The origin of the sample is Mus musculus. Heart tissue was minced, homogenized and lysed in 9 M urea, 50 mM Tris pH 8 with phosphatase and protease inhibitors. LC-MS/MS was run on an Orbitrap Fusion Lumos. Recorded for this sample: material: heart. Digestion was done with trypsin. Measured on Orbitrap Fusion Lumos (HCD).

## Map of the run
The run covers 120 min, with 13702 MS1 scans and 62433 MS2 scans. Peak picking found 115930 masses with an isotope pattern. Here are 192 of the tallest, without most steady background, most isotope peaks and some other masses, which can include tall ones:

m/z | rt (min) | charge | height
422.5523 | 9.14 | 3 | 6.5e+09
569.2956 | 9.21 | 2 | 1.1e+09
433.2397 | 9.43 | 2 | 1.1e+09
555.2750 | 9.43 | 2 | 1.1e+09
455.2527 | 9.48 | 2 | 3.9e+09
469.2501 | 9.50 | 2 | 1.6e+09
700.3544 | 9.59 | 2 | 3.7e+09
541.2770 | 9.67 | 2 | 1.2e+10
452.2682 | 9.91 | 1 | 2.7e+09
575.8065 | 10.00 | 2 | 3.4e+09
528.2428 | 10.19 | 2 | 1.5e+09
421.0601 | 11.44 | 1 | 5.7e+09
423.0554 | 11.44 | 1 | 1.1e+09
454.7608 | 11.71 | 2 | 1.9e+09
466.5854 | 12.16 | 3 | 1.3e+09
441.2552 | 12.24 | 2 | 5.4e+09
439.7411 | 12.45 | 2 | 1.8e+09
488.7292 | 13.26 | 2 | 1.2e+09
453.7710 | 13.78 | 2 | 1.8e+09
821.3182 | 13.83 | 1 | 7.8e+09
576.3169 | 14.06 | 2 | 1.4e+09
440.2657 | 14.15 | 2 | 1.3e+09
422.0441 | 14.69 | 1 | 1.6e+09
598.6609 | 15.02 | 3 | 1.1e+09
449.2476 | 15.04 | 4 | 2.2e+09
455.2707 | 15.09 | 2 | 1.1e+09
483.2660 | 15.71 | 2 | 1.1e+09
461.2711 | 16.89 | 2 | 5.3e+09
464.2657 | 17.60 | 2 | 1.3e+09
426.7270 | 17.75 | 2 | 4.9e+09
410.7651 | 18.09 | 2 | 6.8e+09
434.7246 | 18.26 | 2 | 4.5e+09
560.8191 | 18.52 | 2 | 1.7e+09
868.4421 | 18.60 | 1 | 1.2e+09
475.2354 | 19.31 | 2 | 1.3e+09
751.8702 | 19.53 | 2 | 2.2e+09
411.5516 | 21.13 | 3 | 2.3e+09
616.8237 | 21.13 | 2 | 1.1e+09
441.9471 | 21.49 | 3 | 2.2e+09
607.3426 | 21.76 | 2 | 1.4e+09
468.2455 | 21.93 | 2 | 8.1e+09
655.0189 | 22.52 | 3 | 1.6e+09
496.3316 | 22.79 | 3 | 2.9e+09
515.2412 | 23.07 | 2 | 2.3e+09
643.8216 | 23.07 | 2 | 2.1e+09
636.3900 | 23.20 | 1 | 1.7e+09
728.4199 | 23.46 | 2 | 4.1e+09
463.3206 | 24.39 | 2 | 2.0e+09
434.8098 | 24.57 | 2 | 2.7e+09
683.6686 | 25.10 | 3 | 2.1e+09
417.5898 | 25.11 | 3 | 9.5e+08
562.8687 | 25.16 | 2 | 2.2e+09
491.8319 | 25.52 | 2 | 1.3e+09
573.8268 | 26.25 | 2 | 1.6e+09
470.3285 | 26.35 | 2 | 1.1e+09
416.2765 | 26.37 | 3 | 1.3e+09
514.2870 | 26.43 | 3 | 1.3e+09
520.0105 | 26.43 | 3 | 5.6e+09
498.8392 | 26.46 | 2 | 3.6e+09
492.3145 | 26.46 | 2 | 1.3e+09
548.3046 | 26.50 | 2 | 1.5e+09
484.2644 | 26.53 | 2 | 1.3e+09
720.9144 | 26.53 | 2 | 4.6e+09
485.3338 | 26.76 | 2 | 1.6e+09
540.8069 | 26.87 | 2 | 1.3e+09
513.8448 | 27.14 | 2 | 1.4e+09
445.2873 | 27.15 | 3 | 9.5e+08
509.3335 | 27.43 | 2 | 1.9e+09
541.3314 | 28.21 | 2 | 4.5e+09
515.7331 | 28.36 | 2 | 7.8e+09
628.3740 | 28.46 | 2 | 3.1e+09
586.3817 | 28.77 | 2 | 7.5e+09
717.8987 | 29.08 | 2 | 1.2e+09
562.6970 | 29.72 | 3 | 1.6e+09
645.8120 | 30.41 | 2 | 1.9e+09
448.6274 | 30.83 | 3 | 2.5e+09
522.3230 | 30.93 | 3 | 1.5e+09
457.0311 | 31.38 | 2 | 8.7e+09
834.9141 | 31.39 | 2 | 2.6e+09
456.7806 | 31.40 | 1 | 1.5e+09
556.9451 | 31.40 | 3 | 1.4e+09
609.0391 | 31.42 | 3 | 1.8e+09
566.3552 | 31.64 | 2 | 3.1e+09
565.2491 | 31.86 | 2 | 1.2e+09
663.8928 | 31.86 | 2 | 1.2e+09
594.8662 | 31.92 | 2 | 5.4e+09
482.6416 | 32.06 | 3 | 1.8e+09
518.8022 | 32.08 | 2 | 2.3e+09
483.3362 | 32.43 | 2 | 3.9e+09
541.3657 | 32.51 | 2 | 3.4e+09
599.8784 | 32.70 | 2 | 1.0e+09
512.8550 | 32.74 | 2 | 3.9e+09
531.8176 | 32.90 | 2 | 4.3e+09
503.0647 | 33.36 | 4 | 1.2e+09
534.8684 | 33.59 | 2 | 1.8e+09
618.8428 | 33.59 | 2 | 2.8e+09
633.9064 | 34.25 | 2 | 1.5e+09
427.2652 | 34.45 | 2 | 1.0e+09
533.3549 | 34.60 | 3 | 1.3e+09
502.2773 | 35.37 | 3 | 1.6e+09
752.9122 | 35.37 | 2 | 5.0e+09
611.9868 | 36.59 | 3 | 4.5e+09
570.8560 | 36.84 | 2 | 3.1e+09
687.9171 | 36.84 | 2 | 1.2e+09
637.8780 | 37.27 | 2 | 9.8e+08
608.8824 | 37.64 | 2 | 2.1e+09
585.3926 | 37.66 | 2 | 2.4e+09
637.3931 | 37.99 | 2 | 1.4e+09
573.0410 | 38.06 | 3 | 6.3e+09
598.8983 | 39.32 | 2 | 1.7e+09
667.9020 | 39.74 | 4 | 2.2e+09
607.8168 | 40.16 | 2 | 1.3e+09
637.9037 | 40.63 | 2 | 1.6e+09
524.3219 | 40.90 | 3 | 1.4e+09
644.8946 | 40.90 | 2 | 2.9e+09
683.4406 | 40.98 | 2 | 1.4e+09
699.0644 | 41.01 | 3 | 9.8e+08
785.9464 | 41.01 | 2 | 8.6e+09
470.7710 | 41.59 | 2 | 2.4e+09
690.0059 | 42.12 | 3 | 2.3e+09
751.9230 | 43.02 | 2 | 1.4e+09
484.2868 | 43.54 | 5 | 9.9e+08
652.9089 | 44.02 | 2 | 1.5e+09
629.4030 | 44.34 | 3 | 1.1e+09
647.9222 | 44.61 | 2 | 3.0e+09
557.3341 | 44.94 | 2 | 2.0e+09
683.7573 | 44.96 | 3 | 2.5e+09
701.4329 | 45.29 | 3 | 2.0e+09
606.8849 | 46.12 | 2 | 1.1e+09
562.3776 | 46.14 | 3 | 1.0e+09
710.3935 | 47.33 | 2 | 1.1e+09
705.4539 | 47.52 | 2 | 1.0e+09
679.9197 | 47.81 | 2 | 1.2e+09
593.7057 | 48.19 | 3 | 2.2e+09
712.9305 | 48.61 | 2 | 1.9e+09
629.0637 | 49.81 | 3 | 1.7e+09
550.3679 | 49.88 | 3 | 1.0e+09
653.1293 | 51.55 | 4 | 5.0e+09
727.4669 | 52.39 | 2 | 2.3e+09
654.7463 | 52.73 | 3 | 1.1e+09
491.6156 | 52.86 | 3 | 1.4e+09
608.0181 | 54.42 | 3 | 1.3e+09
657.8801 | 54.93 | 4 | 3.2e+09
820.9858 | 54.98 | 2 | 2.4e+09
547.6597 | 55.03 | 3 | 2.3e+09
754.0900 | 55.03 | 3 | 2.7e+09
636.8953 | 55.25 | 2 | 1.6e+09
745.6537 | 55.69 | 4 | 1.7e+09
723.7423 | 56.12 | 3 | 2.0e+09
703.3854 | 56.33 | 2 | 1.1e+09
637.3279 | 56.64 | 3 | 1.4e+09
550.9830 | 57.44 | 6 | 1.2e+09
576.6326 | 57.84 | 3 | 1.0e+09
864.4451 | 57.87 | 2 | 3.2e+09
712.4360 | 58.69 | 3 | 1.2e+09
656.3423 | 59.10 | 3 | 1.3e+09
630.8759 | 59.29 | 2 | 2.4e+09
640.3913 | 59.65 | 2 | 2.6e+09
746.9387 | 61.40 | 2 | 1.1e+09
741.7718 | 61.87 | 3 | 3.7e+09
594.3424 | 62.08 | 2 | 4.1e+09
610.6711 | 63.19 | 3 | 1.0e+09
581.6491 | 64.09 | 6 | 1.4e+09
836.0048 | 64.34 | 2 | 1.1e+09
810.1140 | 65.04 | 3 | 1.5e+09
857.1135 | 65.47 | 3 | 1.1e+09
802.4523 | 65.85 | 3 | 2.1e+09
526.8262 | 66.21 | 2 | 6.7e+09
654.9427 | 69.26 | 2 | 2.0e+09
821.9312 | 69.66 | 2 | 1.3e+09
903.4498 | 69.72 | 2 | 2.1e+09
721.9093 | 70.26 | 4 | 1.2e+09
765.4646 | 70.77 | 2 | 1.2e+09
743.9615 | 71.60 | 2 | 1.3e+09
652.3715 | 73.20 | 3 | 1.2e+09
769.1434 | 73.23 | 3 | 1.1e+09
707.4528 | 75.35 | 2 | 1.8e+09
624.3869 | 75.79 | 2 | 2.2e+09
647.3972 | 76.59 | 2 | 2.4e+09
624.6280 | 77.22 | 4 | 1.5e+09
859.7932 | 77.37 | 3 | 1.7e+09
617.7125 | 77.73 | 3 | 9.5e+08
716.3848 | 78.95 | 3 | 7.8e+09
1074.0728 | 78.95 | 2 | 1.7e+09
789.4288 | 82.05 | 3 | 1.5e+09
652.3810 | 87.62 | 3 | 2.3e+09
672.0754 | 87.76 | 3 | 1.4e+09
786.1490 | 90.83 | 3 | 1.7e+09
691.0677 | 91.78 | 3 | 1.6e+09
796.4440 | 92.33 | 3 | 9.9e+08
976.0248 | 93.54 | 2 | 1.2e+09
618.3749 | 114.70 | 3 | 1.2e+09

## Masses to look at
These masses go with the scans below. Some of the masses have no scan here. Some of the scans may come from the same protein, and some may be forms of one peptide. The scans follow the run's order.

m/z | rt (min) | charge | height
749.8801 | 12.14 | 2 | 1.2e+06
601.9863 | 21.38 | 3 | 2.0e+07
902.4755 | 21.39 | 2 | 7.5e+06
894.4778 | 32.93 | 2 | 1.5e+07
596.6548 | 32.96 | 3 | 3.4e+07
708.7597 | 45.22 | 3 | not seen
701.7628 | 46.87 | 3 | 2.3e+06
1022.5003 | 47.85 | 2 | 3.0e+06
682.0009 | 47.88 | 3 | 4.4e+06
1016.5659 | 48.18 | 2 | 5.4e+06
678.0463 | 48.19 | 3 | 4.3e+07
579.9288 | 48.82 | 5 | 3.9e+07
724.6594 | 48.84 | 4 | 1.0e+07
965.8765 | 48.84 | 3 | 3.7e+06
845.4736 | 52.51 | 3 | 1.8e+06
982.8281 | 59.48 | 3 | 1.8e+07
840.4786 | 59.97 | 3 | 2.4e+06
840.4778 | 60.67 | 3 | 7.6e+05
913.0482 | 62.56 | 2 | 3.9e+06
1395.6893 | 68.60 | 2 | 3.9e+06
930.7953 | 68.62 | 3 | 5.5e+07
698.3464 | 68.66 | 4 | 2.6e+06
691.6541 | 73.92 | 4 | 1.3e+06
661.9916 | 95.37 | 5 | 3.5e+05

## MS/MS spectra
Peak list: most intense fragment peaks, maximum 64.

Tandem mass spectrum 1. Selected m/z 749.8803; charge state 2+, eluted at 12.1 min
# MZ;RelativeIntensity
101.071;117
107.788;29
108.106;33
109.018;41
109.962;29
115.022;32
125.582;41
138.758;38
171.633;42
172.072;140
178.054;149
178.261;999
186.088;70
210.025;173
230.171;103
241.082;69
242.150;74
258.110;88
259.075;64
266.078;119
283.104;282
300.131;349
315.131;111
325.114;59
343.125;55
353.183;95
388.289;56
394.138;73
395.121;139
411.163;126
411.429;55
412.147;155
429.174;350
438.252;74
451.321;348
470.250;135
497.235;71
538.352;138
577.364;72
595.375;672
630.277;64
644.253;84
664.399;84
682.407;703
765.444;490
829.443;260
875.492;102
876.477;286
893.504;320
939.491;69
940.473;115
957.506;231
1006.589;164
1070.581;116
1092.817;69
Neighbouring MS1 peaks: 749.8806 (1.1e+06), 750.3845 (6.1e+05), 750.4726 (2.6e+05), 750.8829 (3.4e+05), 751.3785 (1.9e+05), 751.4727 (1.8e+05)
Peptide call: NGQEIQM[Oxidation]SGSK[TMTpro]
Probability: 0.99
Protein: Myosin-binding protein C, cardiac-type (Mybpc3, O70468)
Fragment matches: y1 at 451.321 | y2 at 538.352 | y3 at 595.375 | y4 at 682.407 | y5 at 829.443 | y6 at 957.506 | y7 at 1070.581 | b2 at 172.072 | b3 at 300.131 | b4 at 429.174 | y3-H2O at 577.364 | y4-H2O at 664.399 | y5-CH4SO at 765.444 | y6-CH4SO at 893.504 | y6-H2O at 939.491 | y6-NH3 at 940.473 | y6-H2O(2+) at 470.250 | y7-CH4SO at 1006.589 | b3-NH3 at 283.104 | b4-H2O at 411.163 | b4-NH3 at 412.147 | int(GQ) at 186.088 | int(IQ) at 242.150 | int(QE) at 258.110 | int(GQE) at 315.131 | Q immonium at 101.071

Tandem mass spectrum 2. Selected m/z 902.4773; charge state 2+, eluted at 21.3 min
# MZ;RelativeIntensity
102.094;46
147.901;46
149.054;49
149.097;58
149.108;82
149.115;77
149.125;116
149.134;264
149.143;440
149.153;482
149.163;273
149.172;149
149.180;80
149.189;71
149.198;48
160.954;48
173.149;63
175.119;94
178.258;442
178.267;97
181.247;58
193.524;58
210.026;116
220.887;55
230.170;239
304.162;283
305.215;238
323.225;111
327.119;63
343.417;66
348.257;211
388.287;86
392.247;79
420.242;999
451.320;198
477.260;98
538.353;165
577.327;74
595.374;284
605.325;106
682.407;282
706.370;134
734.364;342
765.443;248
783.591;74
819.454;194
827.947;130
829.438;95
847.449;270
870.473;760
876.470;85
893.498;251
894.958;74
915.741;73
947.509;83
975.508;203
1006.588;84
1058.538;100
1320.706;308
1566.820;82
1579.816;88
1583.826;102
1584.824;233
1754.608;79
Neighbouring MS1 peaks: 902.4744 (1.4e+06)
Compared with scan 1, the neutral mass is about 305.19 Da heavier. Recurring here: that scan's y1, y2, y3, y4 and y5. Shifted by that mass: that scan's b2 to 477.260, b3 to 605.325, b4 to 734.364.
Peptide call: [TMTpro]-N[Deamidated]GQEIQM[Oxidation]SGSK[TMTpro]
Probability: 0.99
Protein: Myosin-binding protein C, cardiac-type (Mybpc3, O70468)
Fragment matches: y1 at 451.320 | y2 at 538.353 | y3 at 595.374 | y4 at 682.407 | y5 at 829.438 | b1 at 420.242 | b2 at 477.260 | b3 at 605.325 | b4 at 734.364 | b5 at 847.449 | b6 at 975.508 | y5-CH4SO at 765.443 | y6-CH4SO at 893.498 | y7-CH4SO at 1006.588 | y10-CH4SO at 1320.706 | b7-CH4SO at 1058.538 | a1 at 392.247 | a3 at 577.327 | a4 at 706.370 | a5 at 819.454 | a6 at 947.509 | parent-CH4SO(2+) at 870.473 | intact tag at 305.215

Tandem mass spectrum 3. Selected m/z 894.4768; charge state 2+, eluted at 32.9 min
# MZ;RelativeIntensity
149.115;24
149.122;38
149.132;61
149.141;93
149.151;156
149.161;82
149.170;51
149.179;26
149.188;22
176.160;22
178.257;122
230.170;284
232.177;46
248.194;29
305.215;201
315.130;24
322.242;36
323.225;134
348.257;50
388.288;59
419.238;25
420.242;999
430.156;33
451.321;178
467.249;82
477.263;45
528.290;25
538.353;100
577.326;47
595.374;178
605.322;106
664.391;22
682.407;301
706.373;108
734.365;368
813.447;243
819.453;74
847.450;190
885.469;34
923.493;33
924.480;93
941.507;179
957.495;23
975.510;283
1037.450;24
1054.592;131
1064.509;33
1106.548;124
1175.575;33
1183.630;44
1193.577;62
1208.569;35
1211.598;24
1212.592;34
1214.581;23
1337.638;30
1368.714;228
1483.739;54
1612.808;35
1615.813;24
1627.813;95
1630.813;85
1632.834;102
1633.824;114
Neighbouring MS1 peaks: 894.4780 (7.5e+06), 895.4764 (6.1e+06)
Relative to scan 2, the neutral mass is about 16.00 Da lighter. The peaks in common include scan 2's b3, b4, b5, b6, y1, y2, y3 and y4. Shifted by that mass: that scan's y5 to 813.447.
Peptide call: [TMTpro]-N[Deamidated]GQEIQMSGSK[TMTpro]
Probability: 0.99
Protein: Myosin-binding protein C, cardiac-type (Mybpc3, O70468)
Fragment matches: y1 at 451.321 | y2 at 538.353 | y3 at 595.374 | y4 at 682.407 | y5 at 813.447 | y6 at 941.507 | y7 at 1054.592 | y8 at 1183.630 | y10 at 1368.714 | b1 at 420.242 | b2 at 477.263 | b3 at 605.322 | b4 at 734.365 | b5 at 847.450 | b6 at 975.510 | b7 at 1106.548 | b8 at 1193.577 | b10 at 1337.638 | y4-H2O at 664.391 | y6-H2O at 923.493 | y6-NH3 at 924.480 | b6-H2O at 957.495 | b8-H2O at 1175.575 | a3 at 577.326 | a4 at 706.373 | a5 at 819.453 | parent-H2O(2+) at 885.469 | int(GQE) at 315.130 | intact tag at 305.215

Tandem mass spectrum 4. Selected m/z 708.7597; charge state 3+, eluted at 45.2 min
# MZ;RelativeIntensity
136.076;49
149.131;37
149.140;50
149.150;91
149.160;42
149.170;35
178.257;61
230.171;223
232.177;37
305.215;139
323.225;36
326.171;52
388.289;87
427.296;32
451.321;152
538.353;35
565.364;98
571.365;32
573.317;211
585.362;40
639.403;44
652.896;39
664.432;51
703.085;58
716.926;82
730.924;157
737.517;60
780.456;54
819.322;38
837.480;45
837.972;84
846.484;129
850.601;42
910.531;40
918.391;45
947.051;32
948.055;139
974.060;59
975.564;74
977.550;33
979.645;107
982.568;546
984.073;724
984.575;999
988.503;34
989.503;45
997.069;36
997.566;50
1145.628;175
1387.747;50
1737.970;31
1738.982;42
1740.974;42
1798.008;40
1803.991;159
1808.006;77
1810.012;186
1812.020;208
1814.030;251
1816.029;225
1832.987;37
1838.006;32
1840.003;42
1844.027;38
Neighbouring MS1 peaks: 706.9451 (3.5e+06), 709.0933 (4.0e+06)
Peptide call: no peptide assigned

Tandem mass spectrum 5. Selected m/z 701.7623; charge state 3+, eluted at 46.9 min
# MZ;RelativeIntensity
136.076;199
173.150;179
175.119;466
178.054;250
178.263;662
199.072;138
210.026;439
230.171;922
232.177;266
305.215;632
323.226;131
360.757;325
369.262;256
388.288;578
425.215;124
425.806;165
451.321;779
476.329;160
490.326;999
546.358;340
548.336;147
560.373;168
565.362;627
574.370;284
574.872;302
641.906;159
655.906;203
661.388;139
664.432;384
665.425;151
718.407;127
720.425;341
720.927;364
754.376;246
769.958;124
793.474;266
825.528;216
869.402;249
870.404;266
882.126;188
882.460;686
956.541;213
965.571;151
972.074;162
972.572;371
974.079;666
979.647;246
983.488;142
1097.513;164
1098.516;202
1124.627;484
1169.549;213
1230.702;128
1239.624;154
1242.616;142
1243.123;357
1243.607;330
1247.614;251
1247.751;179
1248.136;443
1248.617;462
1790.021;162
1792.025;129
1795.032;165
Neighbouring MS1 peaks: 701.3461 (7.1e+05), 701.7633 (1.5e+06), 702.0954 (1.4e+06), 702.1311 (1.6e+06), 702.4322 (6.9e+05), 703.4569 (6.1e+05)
Peptide call: [TMTpro]-K[TMTpro]LEPAYQ[Deamidated]VNK[TMTpro]
Probability: 0.99
Protein: Myosin-binding protein C, cardiac-type (Mybpc3, O70468)
Fragment matches: y1 at 451.321 | y2 at 565.362 | y3 at 664.432 | y4 at 793.474 | y5 at 956.541 | y7 at 1124.627 | b1(2+) at 369.262 | b2(2+) at 425.806 | b3 at 979.647 | b3(2+) at 490.326 | b5(2+) at 574.370 | b6(2+) at 655.906 | b7(2+) at 720.425 | b8(2+) at 769.958 | y2-NH3 at 548.336 | Y immonium at 136.076 | intact tag at 305.215 | b5(2+)+i at 574.872 | b7(2+)+i at 720.927

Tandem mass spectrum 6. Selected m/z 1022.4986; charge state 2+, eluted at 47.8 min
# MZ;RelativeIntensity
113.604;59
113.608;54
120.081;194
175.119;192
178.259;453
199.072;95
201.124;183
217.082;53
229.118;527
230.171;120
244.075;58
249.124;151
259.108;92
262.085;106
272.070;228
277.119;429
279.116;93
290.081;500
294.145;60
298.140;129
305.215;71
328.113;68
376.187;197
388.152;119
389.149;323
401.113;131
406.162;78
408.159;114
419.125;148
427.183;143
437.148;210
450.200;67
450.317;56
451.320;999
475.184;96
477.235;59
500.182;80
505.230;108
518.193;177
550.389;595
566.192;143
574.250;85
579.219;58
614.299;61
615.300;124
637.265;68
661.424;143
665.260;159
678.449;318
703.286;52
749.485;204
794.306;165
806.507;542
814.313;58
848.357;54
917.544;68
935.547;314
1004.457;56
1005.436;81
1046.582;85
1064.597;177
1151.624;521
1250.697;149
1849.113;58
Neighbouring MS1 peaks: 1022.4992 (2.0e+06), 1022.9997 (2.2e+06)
Peptide call: VEFEC[Carbamidomethyl]EVSEEGAQVK[TMTpro]
Probability: 0.99
Protein: Myosin-binding protein C, cardiac-type (Mybpc3, O70468)
Fragment matches: y1 at 451.320 | y2 at 550.389 | y3 at 678.449 | y4 at 749.485 | y5 at 806.507 | y6 at 935.547 | y7 at 1064.597 | y8 at 1151.624 | y9 at 1250.697 | b2 at 229.118 | b3 at 376.187 | b4 at 505.230 | b5 at 665.260 | b6 at 794.306 | y3-NH3 at 661.424 | y6-H2O at 917.544 | y7-H2O at 1046.582 | a2 at 201.124 | a4 at 477.235 | a5 at 637.265 | int(SE-H2O) at 199.072 | int(SE) at 217.082 | int(EF-CO) at 249.124 | int(EF-H2O) at 259.108 | int(EC[Carbamidomethyl]-CO) at 262.085 | int(EC[Carbamidomethyl]-H2O) at 272.070 | int(EF) at 277.119 | int(EC[Carbamidomethyl]) at 290.081 | int(EFE-H2O) at 388.152 | int(C[Carbamidomethyl]EV) at 389.149 | int(EC[Carbamidomethyl]E-H2O) at 401.113 | int(EFE) at 406.162 | int(EC[Carbamidomethyl]E) at 419.125 | int(FEC[Carbamidomethyl]) at 437.148 | int(EC[Carbamidomethyl]EV) at 518.193 | int(EFEC[Carbamidomethyl]) at 566.192 | F immonium at 120.081 | intact tag at 305.215

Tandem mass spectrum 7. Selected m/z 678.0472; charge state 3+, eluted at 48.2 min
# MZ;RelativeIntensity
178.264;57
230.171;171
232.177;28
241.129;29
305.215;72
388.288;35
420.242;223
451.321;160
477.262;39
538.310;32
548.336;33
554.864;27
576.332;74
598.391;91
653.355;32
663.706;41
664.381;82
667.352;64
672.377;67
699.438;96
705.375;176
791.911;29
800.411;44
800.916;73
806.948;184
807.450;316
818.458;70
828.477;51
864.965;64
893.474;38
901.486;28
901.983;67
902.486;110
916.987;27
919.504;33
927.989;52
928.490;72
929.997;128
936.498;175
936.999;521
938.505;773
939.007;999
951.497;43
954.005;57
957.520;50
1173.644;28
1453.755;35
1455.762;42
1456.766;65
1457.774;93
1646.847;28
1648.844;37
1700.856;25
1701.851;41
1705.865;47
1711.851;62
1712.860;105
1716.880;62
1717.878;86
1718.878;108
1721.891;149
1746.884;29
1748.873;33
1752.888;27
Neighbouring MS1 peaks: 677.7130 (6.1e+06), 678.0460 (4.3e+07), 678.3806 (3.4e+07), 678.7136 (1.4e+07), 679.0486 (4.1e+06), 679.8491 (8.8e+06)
Peptide call: [TMTpro]-DGVELTREETFK[TMTpro]
Probability: 0.99
Protein: Myosin-binding protein C, cardiac-type (Mybpc3, O70468)
Fragment matches: y1 at 451.321 | y2 at 598.391 | y3 at 699.438 | y4 at 828.477 | y5 at 957.520 | y8(2+) at 664.381 | y11(2+) at 806.948 | b1 at 420.242 | b2 at 477.262 | b3 at 576.332 | b4 at 705.375 | b5 at 818.458 | b6 at 919.504 | b7(2+) at 538.310 | b9(2+) at 667.352 | a3 at 548.336 | intact tag at 305.215 | y11(2+)+i at 807.450

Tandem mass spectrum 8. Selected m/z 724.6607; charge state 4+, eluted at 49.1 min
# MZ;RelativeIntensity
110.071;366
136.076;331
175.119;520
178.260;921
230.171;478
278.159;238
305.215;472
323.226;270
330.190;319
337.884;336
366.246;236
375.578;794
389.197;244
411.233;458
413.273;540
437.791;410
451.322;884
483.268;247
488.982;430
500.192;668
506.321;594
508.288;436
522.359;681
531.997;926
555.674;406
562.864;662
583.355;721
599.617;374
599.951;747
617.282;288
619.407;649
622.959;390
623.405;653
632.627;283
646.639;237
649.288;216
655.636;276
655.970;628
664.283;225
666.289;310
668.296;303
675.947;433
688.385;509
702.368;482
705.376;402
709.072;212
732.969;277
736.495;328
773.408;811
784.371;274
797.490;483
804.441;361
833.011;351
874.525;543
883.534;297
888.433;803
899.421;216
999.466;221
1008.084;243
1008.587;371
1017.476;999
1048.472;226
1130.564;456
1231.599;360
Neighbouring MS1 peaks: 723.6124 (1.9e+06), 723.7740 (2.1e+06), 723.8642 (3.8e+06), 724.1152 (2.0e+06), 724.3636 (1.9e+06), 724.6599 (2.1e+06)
Peptide call: [TMTpro]-K[TMTpro]HHLIINEATLEDAGHYAVR
Probability: 0.99
Protein: Myosin-binding protein C, cardiac-type (Mybpc3, O70468)
Fragment matches: y1 at 175.119 | y4 at 508.288 | y6 at 702.368 | y7 at 773.408 | y8 at 888.433 | y9 at 1017.476 | y10 at 1130.564 | y11 at 1231.599 | b2(2+) at 437.791 | b3(2+) at 506.321 | b3(3+) at 337.884 | b4(2+) at 562.864 | b4(3+) at 375.578 | b5(2+) at 619.407 | b5(3+) at 413.273 | b6(2+) at 675.947 | b7(2+) at 732.969 | b7(3+) at 488.982 | b8(2+) at 797.490 | b8(3+) at 531.997 | b9(2+) at 833.011 | b9(3+) at 555.674 | b10(2+) at 883.534 | y9-H2O at 999.466 | b10-H2O(2+) at 874.525 | H immonium at 110.071 | Y immonium at 136.076 | intact tag at 305.215

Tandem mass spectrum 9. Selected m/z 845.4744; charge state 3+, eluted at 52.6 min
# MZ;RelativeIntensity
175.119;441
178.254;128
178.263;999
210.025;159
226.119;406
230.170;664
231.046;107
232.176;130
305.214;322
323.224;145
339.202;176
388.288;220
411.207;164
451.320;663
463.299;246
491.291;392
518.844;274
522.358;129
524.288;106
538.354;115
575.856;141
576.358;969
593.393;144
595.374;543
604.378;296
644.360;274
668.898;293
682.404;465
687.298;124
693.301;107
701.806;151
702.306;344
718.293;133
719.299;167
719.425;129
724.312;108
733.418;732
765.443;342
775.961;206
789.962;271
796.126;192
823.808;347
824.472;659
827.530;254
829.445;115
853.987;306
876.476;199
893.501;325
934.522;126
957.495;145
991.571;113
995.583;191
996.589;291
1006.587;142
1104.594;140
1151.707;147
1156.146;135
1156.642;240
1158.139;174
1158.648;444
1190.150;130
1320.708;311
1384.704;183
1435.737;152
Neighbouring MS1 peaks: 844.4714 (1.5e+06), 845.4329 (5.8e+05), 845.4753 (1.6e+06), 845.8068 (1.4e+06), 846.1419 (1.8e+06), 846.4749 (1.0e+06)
Against scan 1, the neutral mass is about 1035.66 Da heavier. Shared peaks include that scan's y1, y2, y3, y4, y5 and y6.
Peptide call: [TMTpro]-WLK[TMTpro]NGQEIQM[Oxidation]SGSK[TMTpro]
Probability: 0.90
Protein: Myosin-binding protein C, cardiac-type (Mybpc3, O70468)
Fragment matches: y1 at 451.320 | y2 at 538.354 | y3 at 595.374 | y4 at 682.404 | y5 at 829.445 | y6 at 957.495 | y10 at 1384.704 | b1 at 491.291 | b2 at 604.378 | b3(2+) at 518.844 | y5-CH4SO at 765.443 | y6-CH4SO at 893.501 | y7-CH4SO at 1006.587 | y10-CH4SO at 1320.708 | a1 at 463.299 | intact tag at 305.214

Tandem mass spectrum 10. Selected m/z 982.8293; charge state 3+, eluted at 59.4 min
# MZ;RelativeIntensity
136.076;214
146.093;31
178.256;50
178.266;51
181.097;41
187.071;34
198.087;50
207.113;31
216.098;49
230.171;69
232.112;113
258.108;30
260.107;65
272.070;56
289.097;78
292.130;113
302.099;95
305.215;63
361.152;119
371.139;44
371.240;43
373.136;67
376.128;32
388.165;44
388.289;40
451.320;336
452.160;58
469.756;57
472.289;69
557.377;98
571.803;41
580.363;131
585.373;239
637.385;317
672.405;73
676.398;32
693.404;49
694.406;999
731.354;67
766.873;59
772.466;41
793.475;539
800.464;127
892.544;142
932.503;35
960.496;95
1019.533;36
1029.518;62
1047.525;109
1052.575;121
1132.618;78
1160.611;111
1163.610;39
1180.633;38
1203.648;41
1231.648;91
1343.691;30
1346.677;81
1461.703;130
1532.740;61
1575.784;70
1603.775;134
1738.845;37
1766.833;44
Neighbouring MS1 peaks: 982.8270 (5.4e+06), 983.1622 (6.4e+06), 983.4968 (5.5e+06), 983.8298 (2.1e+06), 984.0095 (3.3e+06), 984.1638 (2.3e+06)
Peptide call: RTLTISQC[Carbamidomethyl]SLADDAAYQC[Carbamidomethyl]VVGGEK[TMTpro]
Probability: 0.99
Protein: Myosin-binding protein C, cardiac-type (Mybpc3, O70468)
Fragment matches: y1 at 451.320 | y2 at 580.363 | y3 at 637.385 | y4 at 694.406 | y5 at 793.475 | y6 at 892.544 | y7 at 1052.575 | y8 at 1180.633 | y9 at 1343.691 | b3 at 371.240 | b4 at 472.289 | b5 at 585.373 | b6 at 672.405 | b7 at 800.464 | b8 at 960.496 | b9 at 1047.525 | b10 at 1160.611 | b11 at 1231.648 | b12 at 1346.677 | b13 at 1461.703 | b13(2+) at 731.354 | b14 at 1532.740 | b14(2+) at 766.873 | b15 at 1603.775 | b16 at 1766.833 | y4-H2O at 676.398 | y8-NH3 at 1163.610 | b9-H2O at 1029.518 | b10-H2O(2+) at 571.803 | a5 at 557.377 | a7 at 772.466 | a8 at 932.503 | a9 at 1019.533 | a10 at 1132.618 | a11 at 1203.648 | a15 at 1575.784 | a16 at 1738.845 | int(AD) at 187.071 | int(SQ-H2O) at 198.087 | int(SQ) at 216.098 | int(C[Carbamidomethyl]V-CO) at 232.112 | int(DAA) at 258.108 | int(C[Carbamidomethyl]V) at 260.107 | int(QC[Carbamidomethyl]) at 289.097 | int(YQ) at 292.130 | int(ADD) at 302.099 | int(C[Carbamidomethyl]SL) at 361.152 | int(ADDA) at 373.136 | int(SQC[Carbamidomethyl]) at 376.128 | int(QC[Carbamidomethyl]V) at 388.165 | int(YQC[Carbamidomethyl]) at 452.160 | Y immonium at 136.076 | intact tag at 305.215

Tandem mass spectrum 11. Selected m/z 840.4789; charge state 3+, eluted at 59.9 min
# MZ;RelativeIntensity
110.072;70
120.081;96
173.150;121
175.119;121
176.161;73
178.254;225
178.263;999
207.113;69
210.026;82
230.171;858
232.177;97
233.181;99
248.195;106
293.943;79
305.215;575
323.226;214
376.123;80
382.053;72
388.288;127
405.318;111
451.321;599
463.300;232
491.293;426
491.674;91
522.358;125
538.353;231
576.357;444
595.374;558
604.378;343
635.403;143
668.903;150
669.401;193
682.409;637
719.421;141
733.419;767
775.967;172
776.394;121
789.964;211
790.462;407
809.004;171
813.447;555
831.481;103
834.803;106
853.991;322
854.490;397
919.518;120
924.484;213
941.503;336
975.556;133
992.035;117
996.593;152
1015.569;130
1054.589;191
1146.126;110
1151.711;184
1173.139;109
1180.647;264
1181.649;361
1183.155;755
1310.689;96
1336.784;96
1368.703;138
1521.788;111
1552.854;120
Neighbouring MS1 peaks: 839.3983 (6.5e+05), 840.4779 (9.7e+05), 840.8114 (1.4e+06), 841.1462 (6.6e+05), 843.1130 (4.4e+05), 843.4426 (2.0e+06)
Relative to scan 3, this peptide measures about 731.48 Da heavier. The peaks in common include scan 3's y1, y2, y3, y4, y5, y6, y7 and y10. Moved by the same mass: scan 3's b1 to 1151.711 (b4 here), b3 to 1336.784 (b6 here).
Peptide call: [TMTpro]-WLK[TMTpro]N[Deamidated]GQEIQMSGSK[TMTpro]
Probability: 0.99
Protein: Myosin-binding protein C, cardiac-type (Mybpc3, O70468)
Fragment matches: y1 at 451.321 | y2 at 538.353 | y3 at 595.374 | y4 at 682.409 | y5 at 813.447 | y6 at 941.503 | y7 at 1054.589 | y10 at 1368.703 | b1 at 491.293 | b2 at 604.378 | b4 at 1151.711 | b4(2+) at 576.357 | b6 at 1336.784 | b6(2+) at 668.903 | b7(2+) at 733.419 | b8(2+) at 789.964 | b9(2+) at 853.991 | b10(2+) at 919.518 | y6-NH3 at 924.484 | a1 at 463.300 | parent-NH3(3+) at 834.803 | intact tag at 305.215 | b6(2+)+i at 669.401 | b9(2+)+i at 854.490

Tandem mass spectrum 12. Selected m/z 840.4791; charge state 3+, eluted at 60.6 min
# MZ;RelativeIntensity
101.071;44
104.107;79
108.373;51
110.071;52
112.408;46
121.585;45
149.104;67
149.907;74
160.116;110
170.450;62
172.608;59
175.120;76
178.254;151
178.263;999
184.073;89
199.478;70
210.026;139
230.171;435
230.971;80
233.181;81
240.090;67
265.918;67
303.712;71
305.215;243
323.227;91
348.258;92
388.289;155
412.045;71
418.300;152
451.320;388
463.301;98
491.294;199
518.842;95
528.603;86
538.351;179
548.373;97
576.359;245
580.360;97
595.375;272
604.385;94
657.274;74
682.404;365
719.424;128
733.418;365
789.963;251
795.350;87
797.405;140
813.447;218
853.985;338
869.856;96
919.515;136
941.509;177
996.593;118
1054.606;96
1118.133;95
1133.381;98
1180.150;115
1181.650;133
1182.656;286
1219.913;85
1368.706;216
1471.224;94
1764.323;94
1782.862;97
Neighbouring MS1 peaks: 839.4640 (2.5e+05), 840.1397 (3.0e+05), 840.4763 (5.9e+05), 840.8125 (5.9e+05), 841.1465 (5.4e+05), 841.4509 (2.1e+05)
The same precursor as scan 11. The peaks in common include scan 11's y1, y2, y3, y4, y5, y6, y7 and y10.
Peptide call: [TMTpro]-WLK[TMTpro]N[Deamidated]GQEIQMSGSK[TMTpro]
Probability: 0.99
Protein: Myosin-binding protein C, cardiac-type (Mybpc3, O70468)
Fragment matches: y1 at 451.320 | y2 at 538.351 | y3 at 595.375 | y4 at 682.404 | y5 at 813.447 | y6 at 941.509 | y7 at 1054.606 | y10 at 1368.706 | b1 at 491.294 | b2 at 604.385 | b3(2+) at 518.842 | b4(2+) at 576.359 | b7(2+) at 733.418 | b8(2+) at 789.963 | b9(2+) at 853.985 | b10(2+) at 919.515 | a1 at 463.301 | Q immonium at 101.071 | intact tag at 305.215

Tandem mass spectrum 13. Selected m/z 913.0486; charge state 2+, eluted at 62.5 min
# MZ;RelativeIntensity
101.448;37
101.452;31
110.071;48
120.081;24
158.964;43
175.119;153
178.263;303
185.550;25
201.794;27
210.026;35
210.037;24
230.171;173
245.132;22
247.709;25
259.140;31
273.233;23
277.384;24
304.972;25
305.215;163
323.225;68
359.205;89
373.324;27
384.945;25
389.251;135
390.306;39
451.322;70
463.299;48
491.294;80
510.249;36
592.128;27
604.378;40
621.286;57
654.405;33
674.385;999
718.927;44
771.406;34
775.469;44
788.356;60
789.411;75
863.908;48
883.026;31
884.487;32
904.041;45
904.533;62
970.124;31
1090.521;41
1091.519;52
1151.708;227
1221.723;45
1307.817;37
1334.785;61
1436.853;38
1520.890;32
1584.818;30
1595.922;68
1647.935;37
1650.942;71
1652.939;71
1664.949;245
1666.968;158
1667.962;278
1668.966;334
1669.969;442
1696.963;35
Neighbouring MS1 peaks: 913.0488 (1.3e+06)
Peptide call: [TMTpro]-WLK[TMTpro]DGVELTR
Probability: 0.99
Protein: Myosin-binding protein C, cardiac-type (Mybpc3, O70468)
Fragment matches: y1 at 175.119 | y3 at 389.251 | y6 at 674.385 | y7 at 789.411 | y8 at 1221.723 | y9 at 1334.785 | b1 at 491.294 | b2 at 604.378 | b4 at 1151.708 | b6 at 1307.817 | b6(2+) at 654.405 | b7 at 1436.853 | b7(2+) at 718.927 | b8(2+) at 775.469 | y2-NH3 at 259.140 | y7-H2O at 771.406 | a1 at 463.299 | parent-H2O(2+) at 904.041 | parent-NH3(2+) at 904.533 | intact tag at 305.215

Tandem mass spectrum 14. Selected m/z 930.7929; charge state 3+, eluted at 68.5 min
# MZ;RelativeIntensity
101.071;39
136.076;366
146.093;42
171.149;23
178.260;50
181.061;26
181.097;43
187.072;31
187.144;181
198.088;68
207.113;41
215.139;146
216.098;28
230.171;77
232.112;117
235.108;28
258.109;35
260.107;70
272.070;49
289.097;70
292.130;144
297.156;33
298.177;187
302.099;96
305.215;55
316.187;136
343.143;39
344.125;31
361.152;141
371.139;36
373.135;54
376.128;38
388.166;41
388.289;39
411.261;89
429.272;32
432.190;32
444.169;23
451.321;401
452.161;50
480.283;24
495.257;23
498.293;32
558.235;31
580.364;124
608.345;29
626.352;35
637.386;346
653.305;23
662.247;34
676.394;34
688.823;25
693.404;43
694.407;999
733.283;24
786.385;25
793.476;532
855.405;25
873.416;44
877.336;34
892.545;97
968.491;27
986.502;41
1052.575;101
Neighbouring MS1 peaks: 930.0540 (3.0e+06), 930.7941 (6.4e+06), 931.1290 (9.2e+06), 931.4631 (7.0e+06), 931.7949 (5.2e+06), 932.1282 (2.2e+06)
Compared with scan 10, the neutral mass is about 156.11 Da lighter. Recurring here: scan 10's y1, y2, y3, y4, y5, y6 and y7. Moved by the same mass: that scan's b4 to 316.187 (b3 here), b5 to 429.272 (b4 here).
Peptide call: TLTISQC[Carbamidomethyl]SLADDAAYQC[Carbamidomethyl]VVGGEK[TMTpro]
Probability: 0.90
Protein: Myosin-binding protein C, cardiac-type (Mybpc3, O70468)
Fragment matches: y1 at 451.321 | y2 at 580.364 | y3 at 637.386 | y4 at 694.407 | y5 at 793.476 | y6 at 892.545 | y7 at 1052.575 | b2 at 215.139 | b3 at 316.187 | b4 at 429.272 | y4-H2O at 676.394 | b3-H2O at 298.177 | b4-H2O at 411.261 | b5-H2O at 498.293 | b6-H2O at 626.352 | b7-H2O at 786.385 | b8-H2O at 873.416 | b9-H2O at 986.502 | a2 at 187.144 | int(AD) at 187.072 | int(SQ-H2O) at 198.088 | int(AY-CO) at 207.113 | int(SQ) at 216.098 | int(C[Carbamidomethyl]V-CO) at 232.112 | int(AY) at 235.108 | int(DAA) at 258.109 | int(C[Carbamidomethyl]V) at 260.107 | int(QC[Carbamidomethyl]) at 289.097 | int(YQ) at 292.130 | int(ADD) at 302.099 | int(C[Carbamidomethyl]SL-H2O) at 343.143 | int(C[Carbamidomethyl]SL) at 361.152 | int(ADDA) at 373.135 | int(SQC[Carbamidomethyl]) at 376.128 | int(QC[Carbamidomethyl]V) at 388.166 | int(C[Carbamidomethyl]SLA) at 432.190 | int(YQC[Carbamidomethyl]) at 452.161 | Q immonium at 101.071 | Y immonium at 136.076 | intact tag at 305.215

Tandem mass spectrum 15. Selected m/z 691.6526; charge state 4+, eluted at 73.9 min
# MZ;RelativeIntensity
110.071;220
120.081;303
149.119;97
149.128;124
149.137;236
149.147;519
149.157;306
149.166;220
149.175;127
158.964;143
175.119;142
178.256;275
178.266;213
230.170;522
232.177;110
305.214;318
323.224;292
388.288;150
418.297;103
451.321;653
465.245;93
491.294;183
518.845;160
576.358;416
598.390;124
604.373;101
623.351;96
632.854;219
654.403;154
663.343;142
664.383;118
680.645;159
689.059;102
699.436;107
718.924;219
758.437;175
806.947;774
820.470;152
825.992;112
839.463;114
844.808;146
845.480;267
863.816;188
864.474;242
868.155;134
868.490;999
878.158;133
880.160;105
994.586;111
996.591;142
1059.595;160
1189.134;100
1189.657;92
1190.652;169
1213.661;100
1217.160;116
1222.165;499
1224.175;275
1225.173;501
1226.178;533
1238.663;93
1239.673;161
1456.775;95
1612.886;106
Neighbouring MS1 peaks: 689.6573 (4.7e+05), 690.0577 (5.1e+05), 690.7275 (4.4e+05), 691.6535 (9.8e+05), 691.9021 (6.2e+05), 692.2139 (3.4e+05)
Against scan 7, the neutral mass is about 731.46 Da heavier. Recurring here: scan 7's y1, y2, y3, y8(2+) and y11(2+).
Peptide call: [TMTpro]-WLK[TMTpro]DGVELTREETFK[TMTpro]
Probability: 0.99
Protein: Myosin-binding protein C, cardiac-type (Mybpc3, O70468)
Fragment matches: y1 at 451.321 | y2 at 598.390 | y3 at 699.436 | y8(2+) at 664.383 | y11 at 1612.886 | y11(2+) at 806.947 | y14(3+) at 758.437 | b1 at 491.294 | b2 at 604.373 | b3(2+) at 518.845 | b4(2+) at 576.358 | b6(2+) at 654.403 | b7(2+) at 718.924 | b9(2+) at 825.992 | b12(3+) at 689.059 | F immonium at 120.081 | intact tag at 305.214

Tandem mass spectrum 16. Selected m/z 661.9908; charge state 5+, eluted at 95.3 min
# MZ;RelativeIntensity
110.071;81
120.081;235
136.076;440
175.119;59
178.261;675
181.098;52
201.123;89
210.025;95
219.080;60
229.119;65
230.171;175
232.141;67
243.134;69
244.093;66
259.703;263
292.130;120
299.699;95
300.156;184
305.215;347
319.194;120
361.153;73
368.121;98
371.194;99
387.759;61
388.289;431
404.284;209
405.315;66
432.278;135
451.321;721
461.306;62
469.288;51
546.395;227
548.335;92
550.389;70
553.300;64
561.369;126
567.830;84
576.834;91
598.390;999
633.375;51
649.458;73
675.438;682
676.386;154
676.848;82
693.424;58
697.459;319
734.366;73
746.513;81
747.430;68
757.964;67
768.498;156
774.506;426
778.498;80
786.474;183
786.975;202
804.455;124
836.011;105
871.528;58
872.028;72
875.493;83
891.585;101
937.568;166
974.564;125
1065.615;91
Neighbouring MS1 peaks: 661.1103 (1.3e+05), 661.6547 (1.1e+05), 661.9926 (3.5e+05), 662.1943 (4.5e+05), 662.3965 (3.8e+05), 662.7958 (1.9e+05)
Peptide call: K[TMTpro]LEVYQSIADLAVGAK[TMTpro]DQAVFK[TMTpro]
Probability: 0.95
Protein: Myosin-binding protein C, cardiac-type (Mybpc3, O70468)
Fragment matches: y1 at 451.321 | y2 at 598.390 | y2(2+) at 299.699 | y3 at 697.459 | y4 at 768.498 | y8(2+) at 757.964 | y9(2+) at 786.474 | y10(2+) at 836.011 | y11(2+) at 871.528 | b2 at 546.395 | b3 at 675.438 | b4 at 774.506 | b4(2+) at 387.759 | b5 at 937.568 | b5(2+) at 469.288 | b7(2+) at 576.834 | b8(2+) at 633.375 | b7-H2O(2+) at 567.830 | a1 at 405.315 | a4 at 746.513 | int(SI) at 201.123 | int(EV) at 229.119 | int(LE) at 243.134 | int(DQ) at 244.093 | int(YQ) at 292.130 | int(IAD) at 300.156 | int(ADLA) at 371.194 | int(K[TMTpro]D) at 548.335 | int(GAK[TMTpro]) at 561.369 | int(AK[TMTpro]DQ) at 747.430 | F immonium at 120.081 | Y immonium at 136.076 | intact tag at 305.215 | y9(2+)+i at 786.975 | y11(2+)+i at 872.028

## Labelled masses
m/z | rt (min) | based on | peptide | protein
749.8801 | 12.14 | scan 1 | NGQEIQM[Oxidation]SGSK[TMTpro] | Mybpc3
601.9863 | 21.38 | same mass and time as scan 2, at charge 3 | [TMTpro]-N[Deamidated]GQEIQM[Oxidation]SGSK[TMTpro] | Mybpc3
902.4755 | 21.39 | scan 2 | [TMTpro]-N[Deamidated]GQEIQM[Oxidation]SGSK[TMTpro] | Mybpc3
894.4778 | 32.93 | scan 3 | [TMTpro]-N[Deamidated]GQEIQMSGSK[TMTpro] | Mybpc3
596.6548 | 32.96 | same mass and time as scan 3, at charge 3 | [TMTpro]-N[Deamidated]GQEIQMSGSK[TMTpro] | Mybpc3
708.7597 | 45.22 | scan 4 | unknown | -
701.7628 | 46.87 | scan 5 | [TMTpro]-K[TMTpro]LEPAYQ[Deamidated]VNK[TMTpro] | Mybpc3
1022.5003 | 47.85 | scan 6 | VEFEC[Carbamidomethyl]EVSEEGAQVK[TMTpro] | Mybpc3
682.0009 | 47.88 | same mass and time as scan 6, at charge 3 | VEFEC[Carbamidomethyl]EVSEEGAQVK[TMTpro] | Mybpc3
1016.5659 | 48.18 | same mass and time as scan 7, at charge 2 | [TMTpro]-DGVELTREETFK[TMTpro] | Mybpc3
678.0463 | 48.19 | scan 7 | [TMTpro]-DGVELTREETFK[TMTpro] | Mybpc3
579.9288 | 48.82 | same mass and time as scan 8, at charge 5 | [TMTpro]-K[TMTpro]HHLIINEATLEDAGHYAVR | Mybpc3
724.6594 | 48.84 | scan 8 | [TMTpro]-K[TMTpro]HHLIINEATLEDAGHYAVR | Mybpc3
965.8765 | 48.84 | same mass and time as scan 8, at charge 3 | [TMTpro]-K[TMTpro]HHLIINEATLEDAGHYAVR | Mybpc3
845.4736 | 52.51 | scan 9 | [TMTpro]-WLK[TMTpro]NGQEIQM[Oxidation]SGSK[TMTpro] | Mybpc3
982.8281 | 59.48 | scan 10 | RTLTISQC[Carbamidomethyl]SLADDAAYQC[Carbamidomethyl]VVGGEK[TMTpro] | Mybpc3
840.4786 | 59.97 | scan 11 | [TMTpro]-WLK[TMTpro]N[Deamidated]GQEIQMSGSK[TMTpro] | Mybpc3
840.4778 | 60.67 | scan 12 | [TMTpro]-WLK[TMTpro]N[Deamidated]GQEIQMSGSK[TMTpro] | Mybpc3
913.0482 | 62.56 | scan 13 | [TMTpro]-WLK[TMTpro]DGVELTR | Mybpc3
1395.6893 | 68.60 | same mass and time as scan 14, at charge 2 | TLTISQC[Carbamidomethyl]SLADDAAYQC[Carbamidomethyl]VVGGEK[TMTpro] | Mybpc3
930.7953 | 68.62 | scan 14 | TLTISQC[Carbamidomethyl]SLADDAAYQC[Carbamidomethyl]VVGGEK[TMTpro] | Mybpc3
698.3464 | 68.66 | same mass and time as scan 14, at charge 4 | TLTISQC[Carbamidomethyl]SLADDAAYQC[Carbamidomethyl]VVGGEK[TMTpro] | Mybpc3
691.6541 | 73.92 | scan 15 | [TMTpro]-WLK[TMTpro]DGVELTREETFK[TMTpro] | Mybpc3
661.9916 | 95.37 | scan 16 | K[TMTpro]LEVYQSIADLAVGAK[TMTpro]DQAVFK[TMTpro] | Mybpc3

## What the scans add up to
- Scans 1, 2, 3, 5, 6, 7, 8, 9, 10, 11, 12, 13, 14, 15 and 16: 11 peptides of Myosin-binding protein C, cardiac-type (Mybpc3, O70468). These scans cover residues 364-373, 392-405, 415-438, 467-496, 505-524 and 540-561 of its 1270 residues.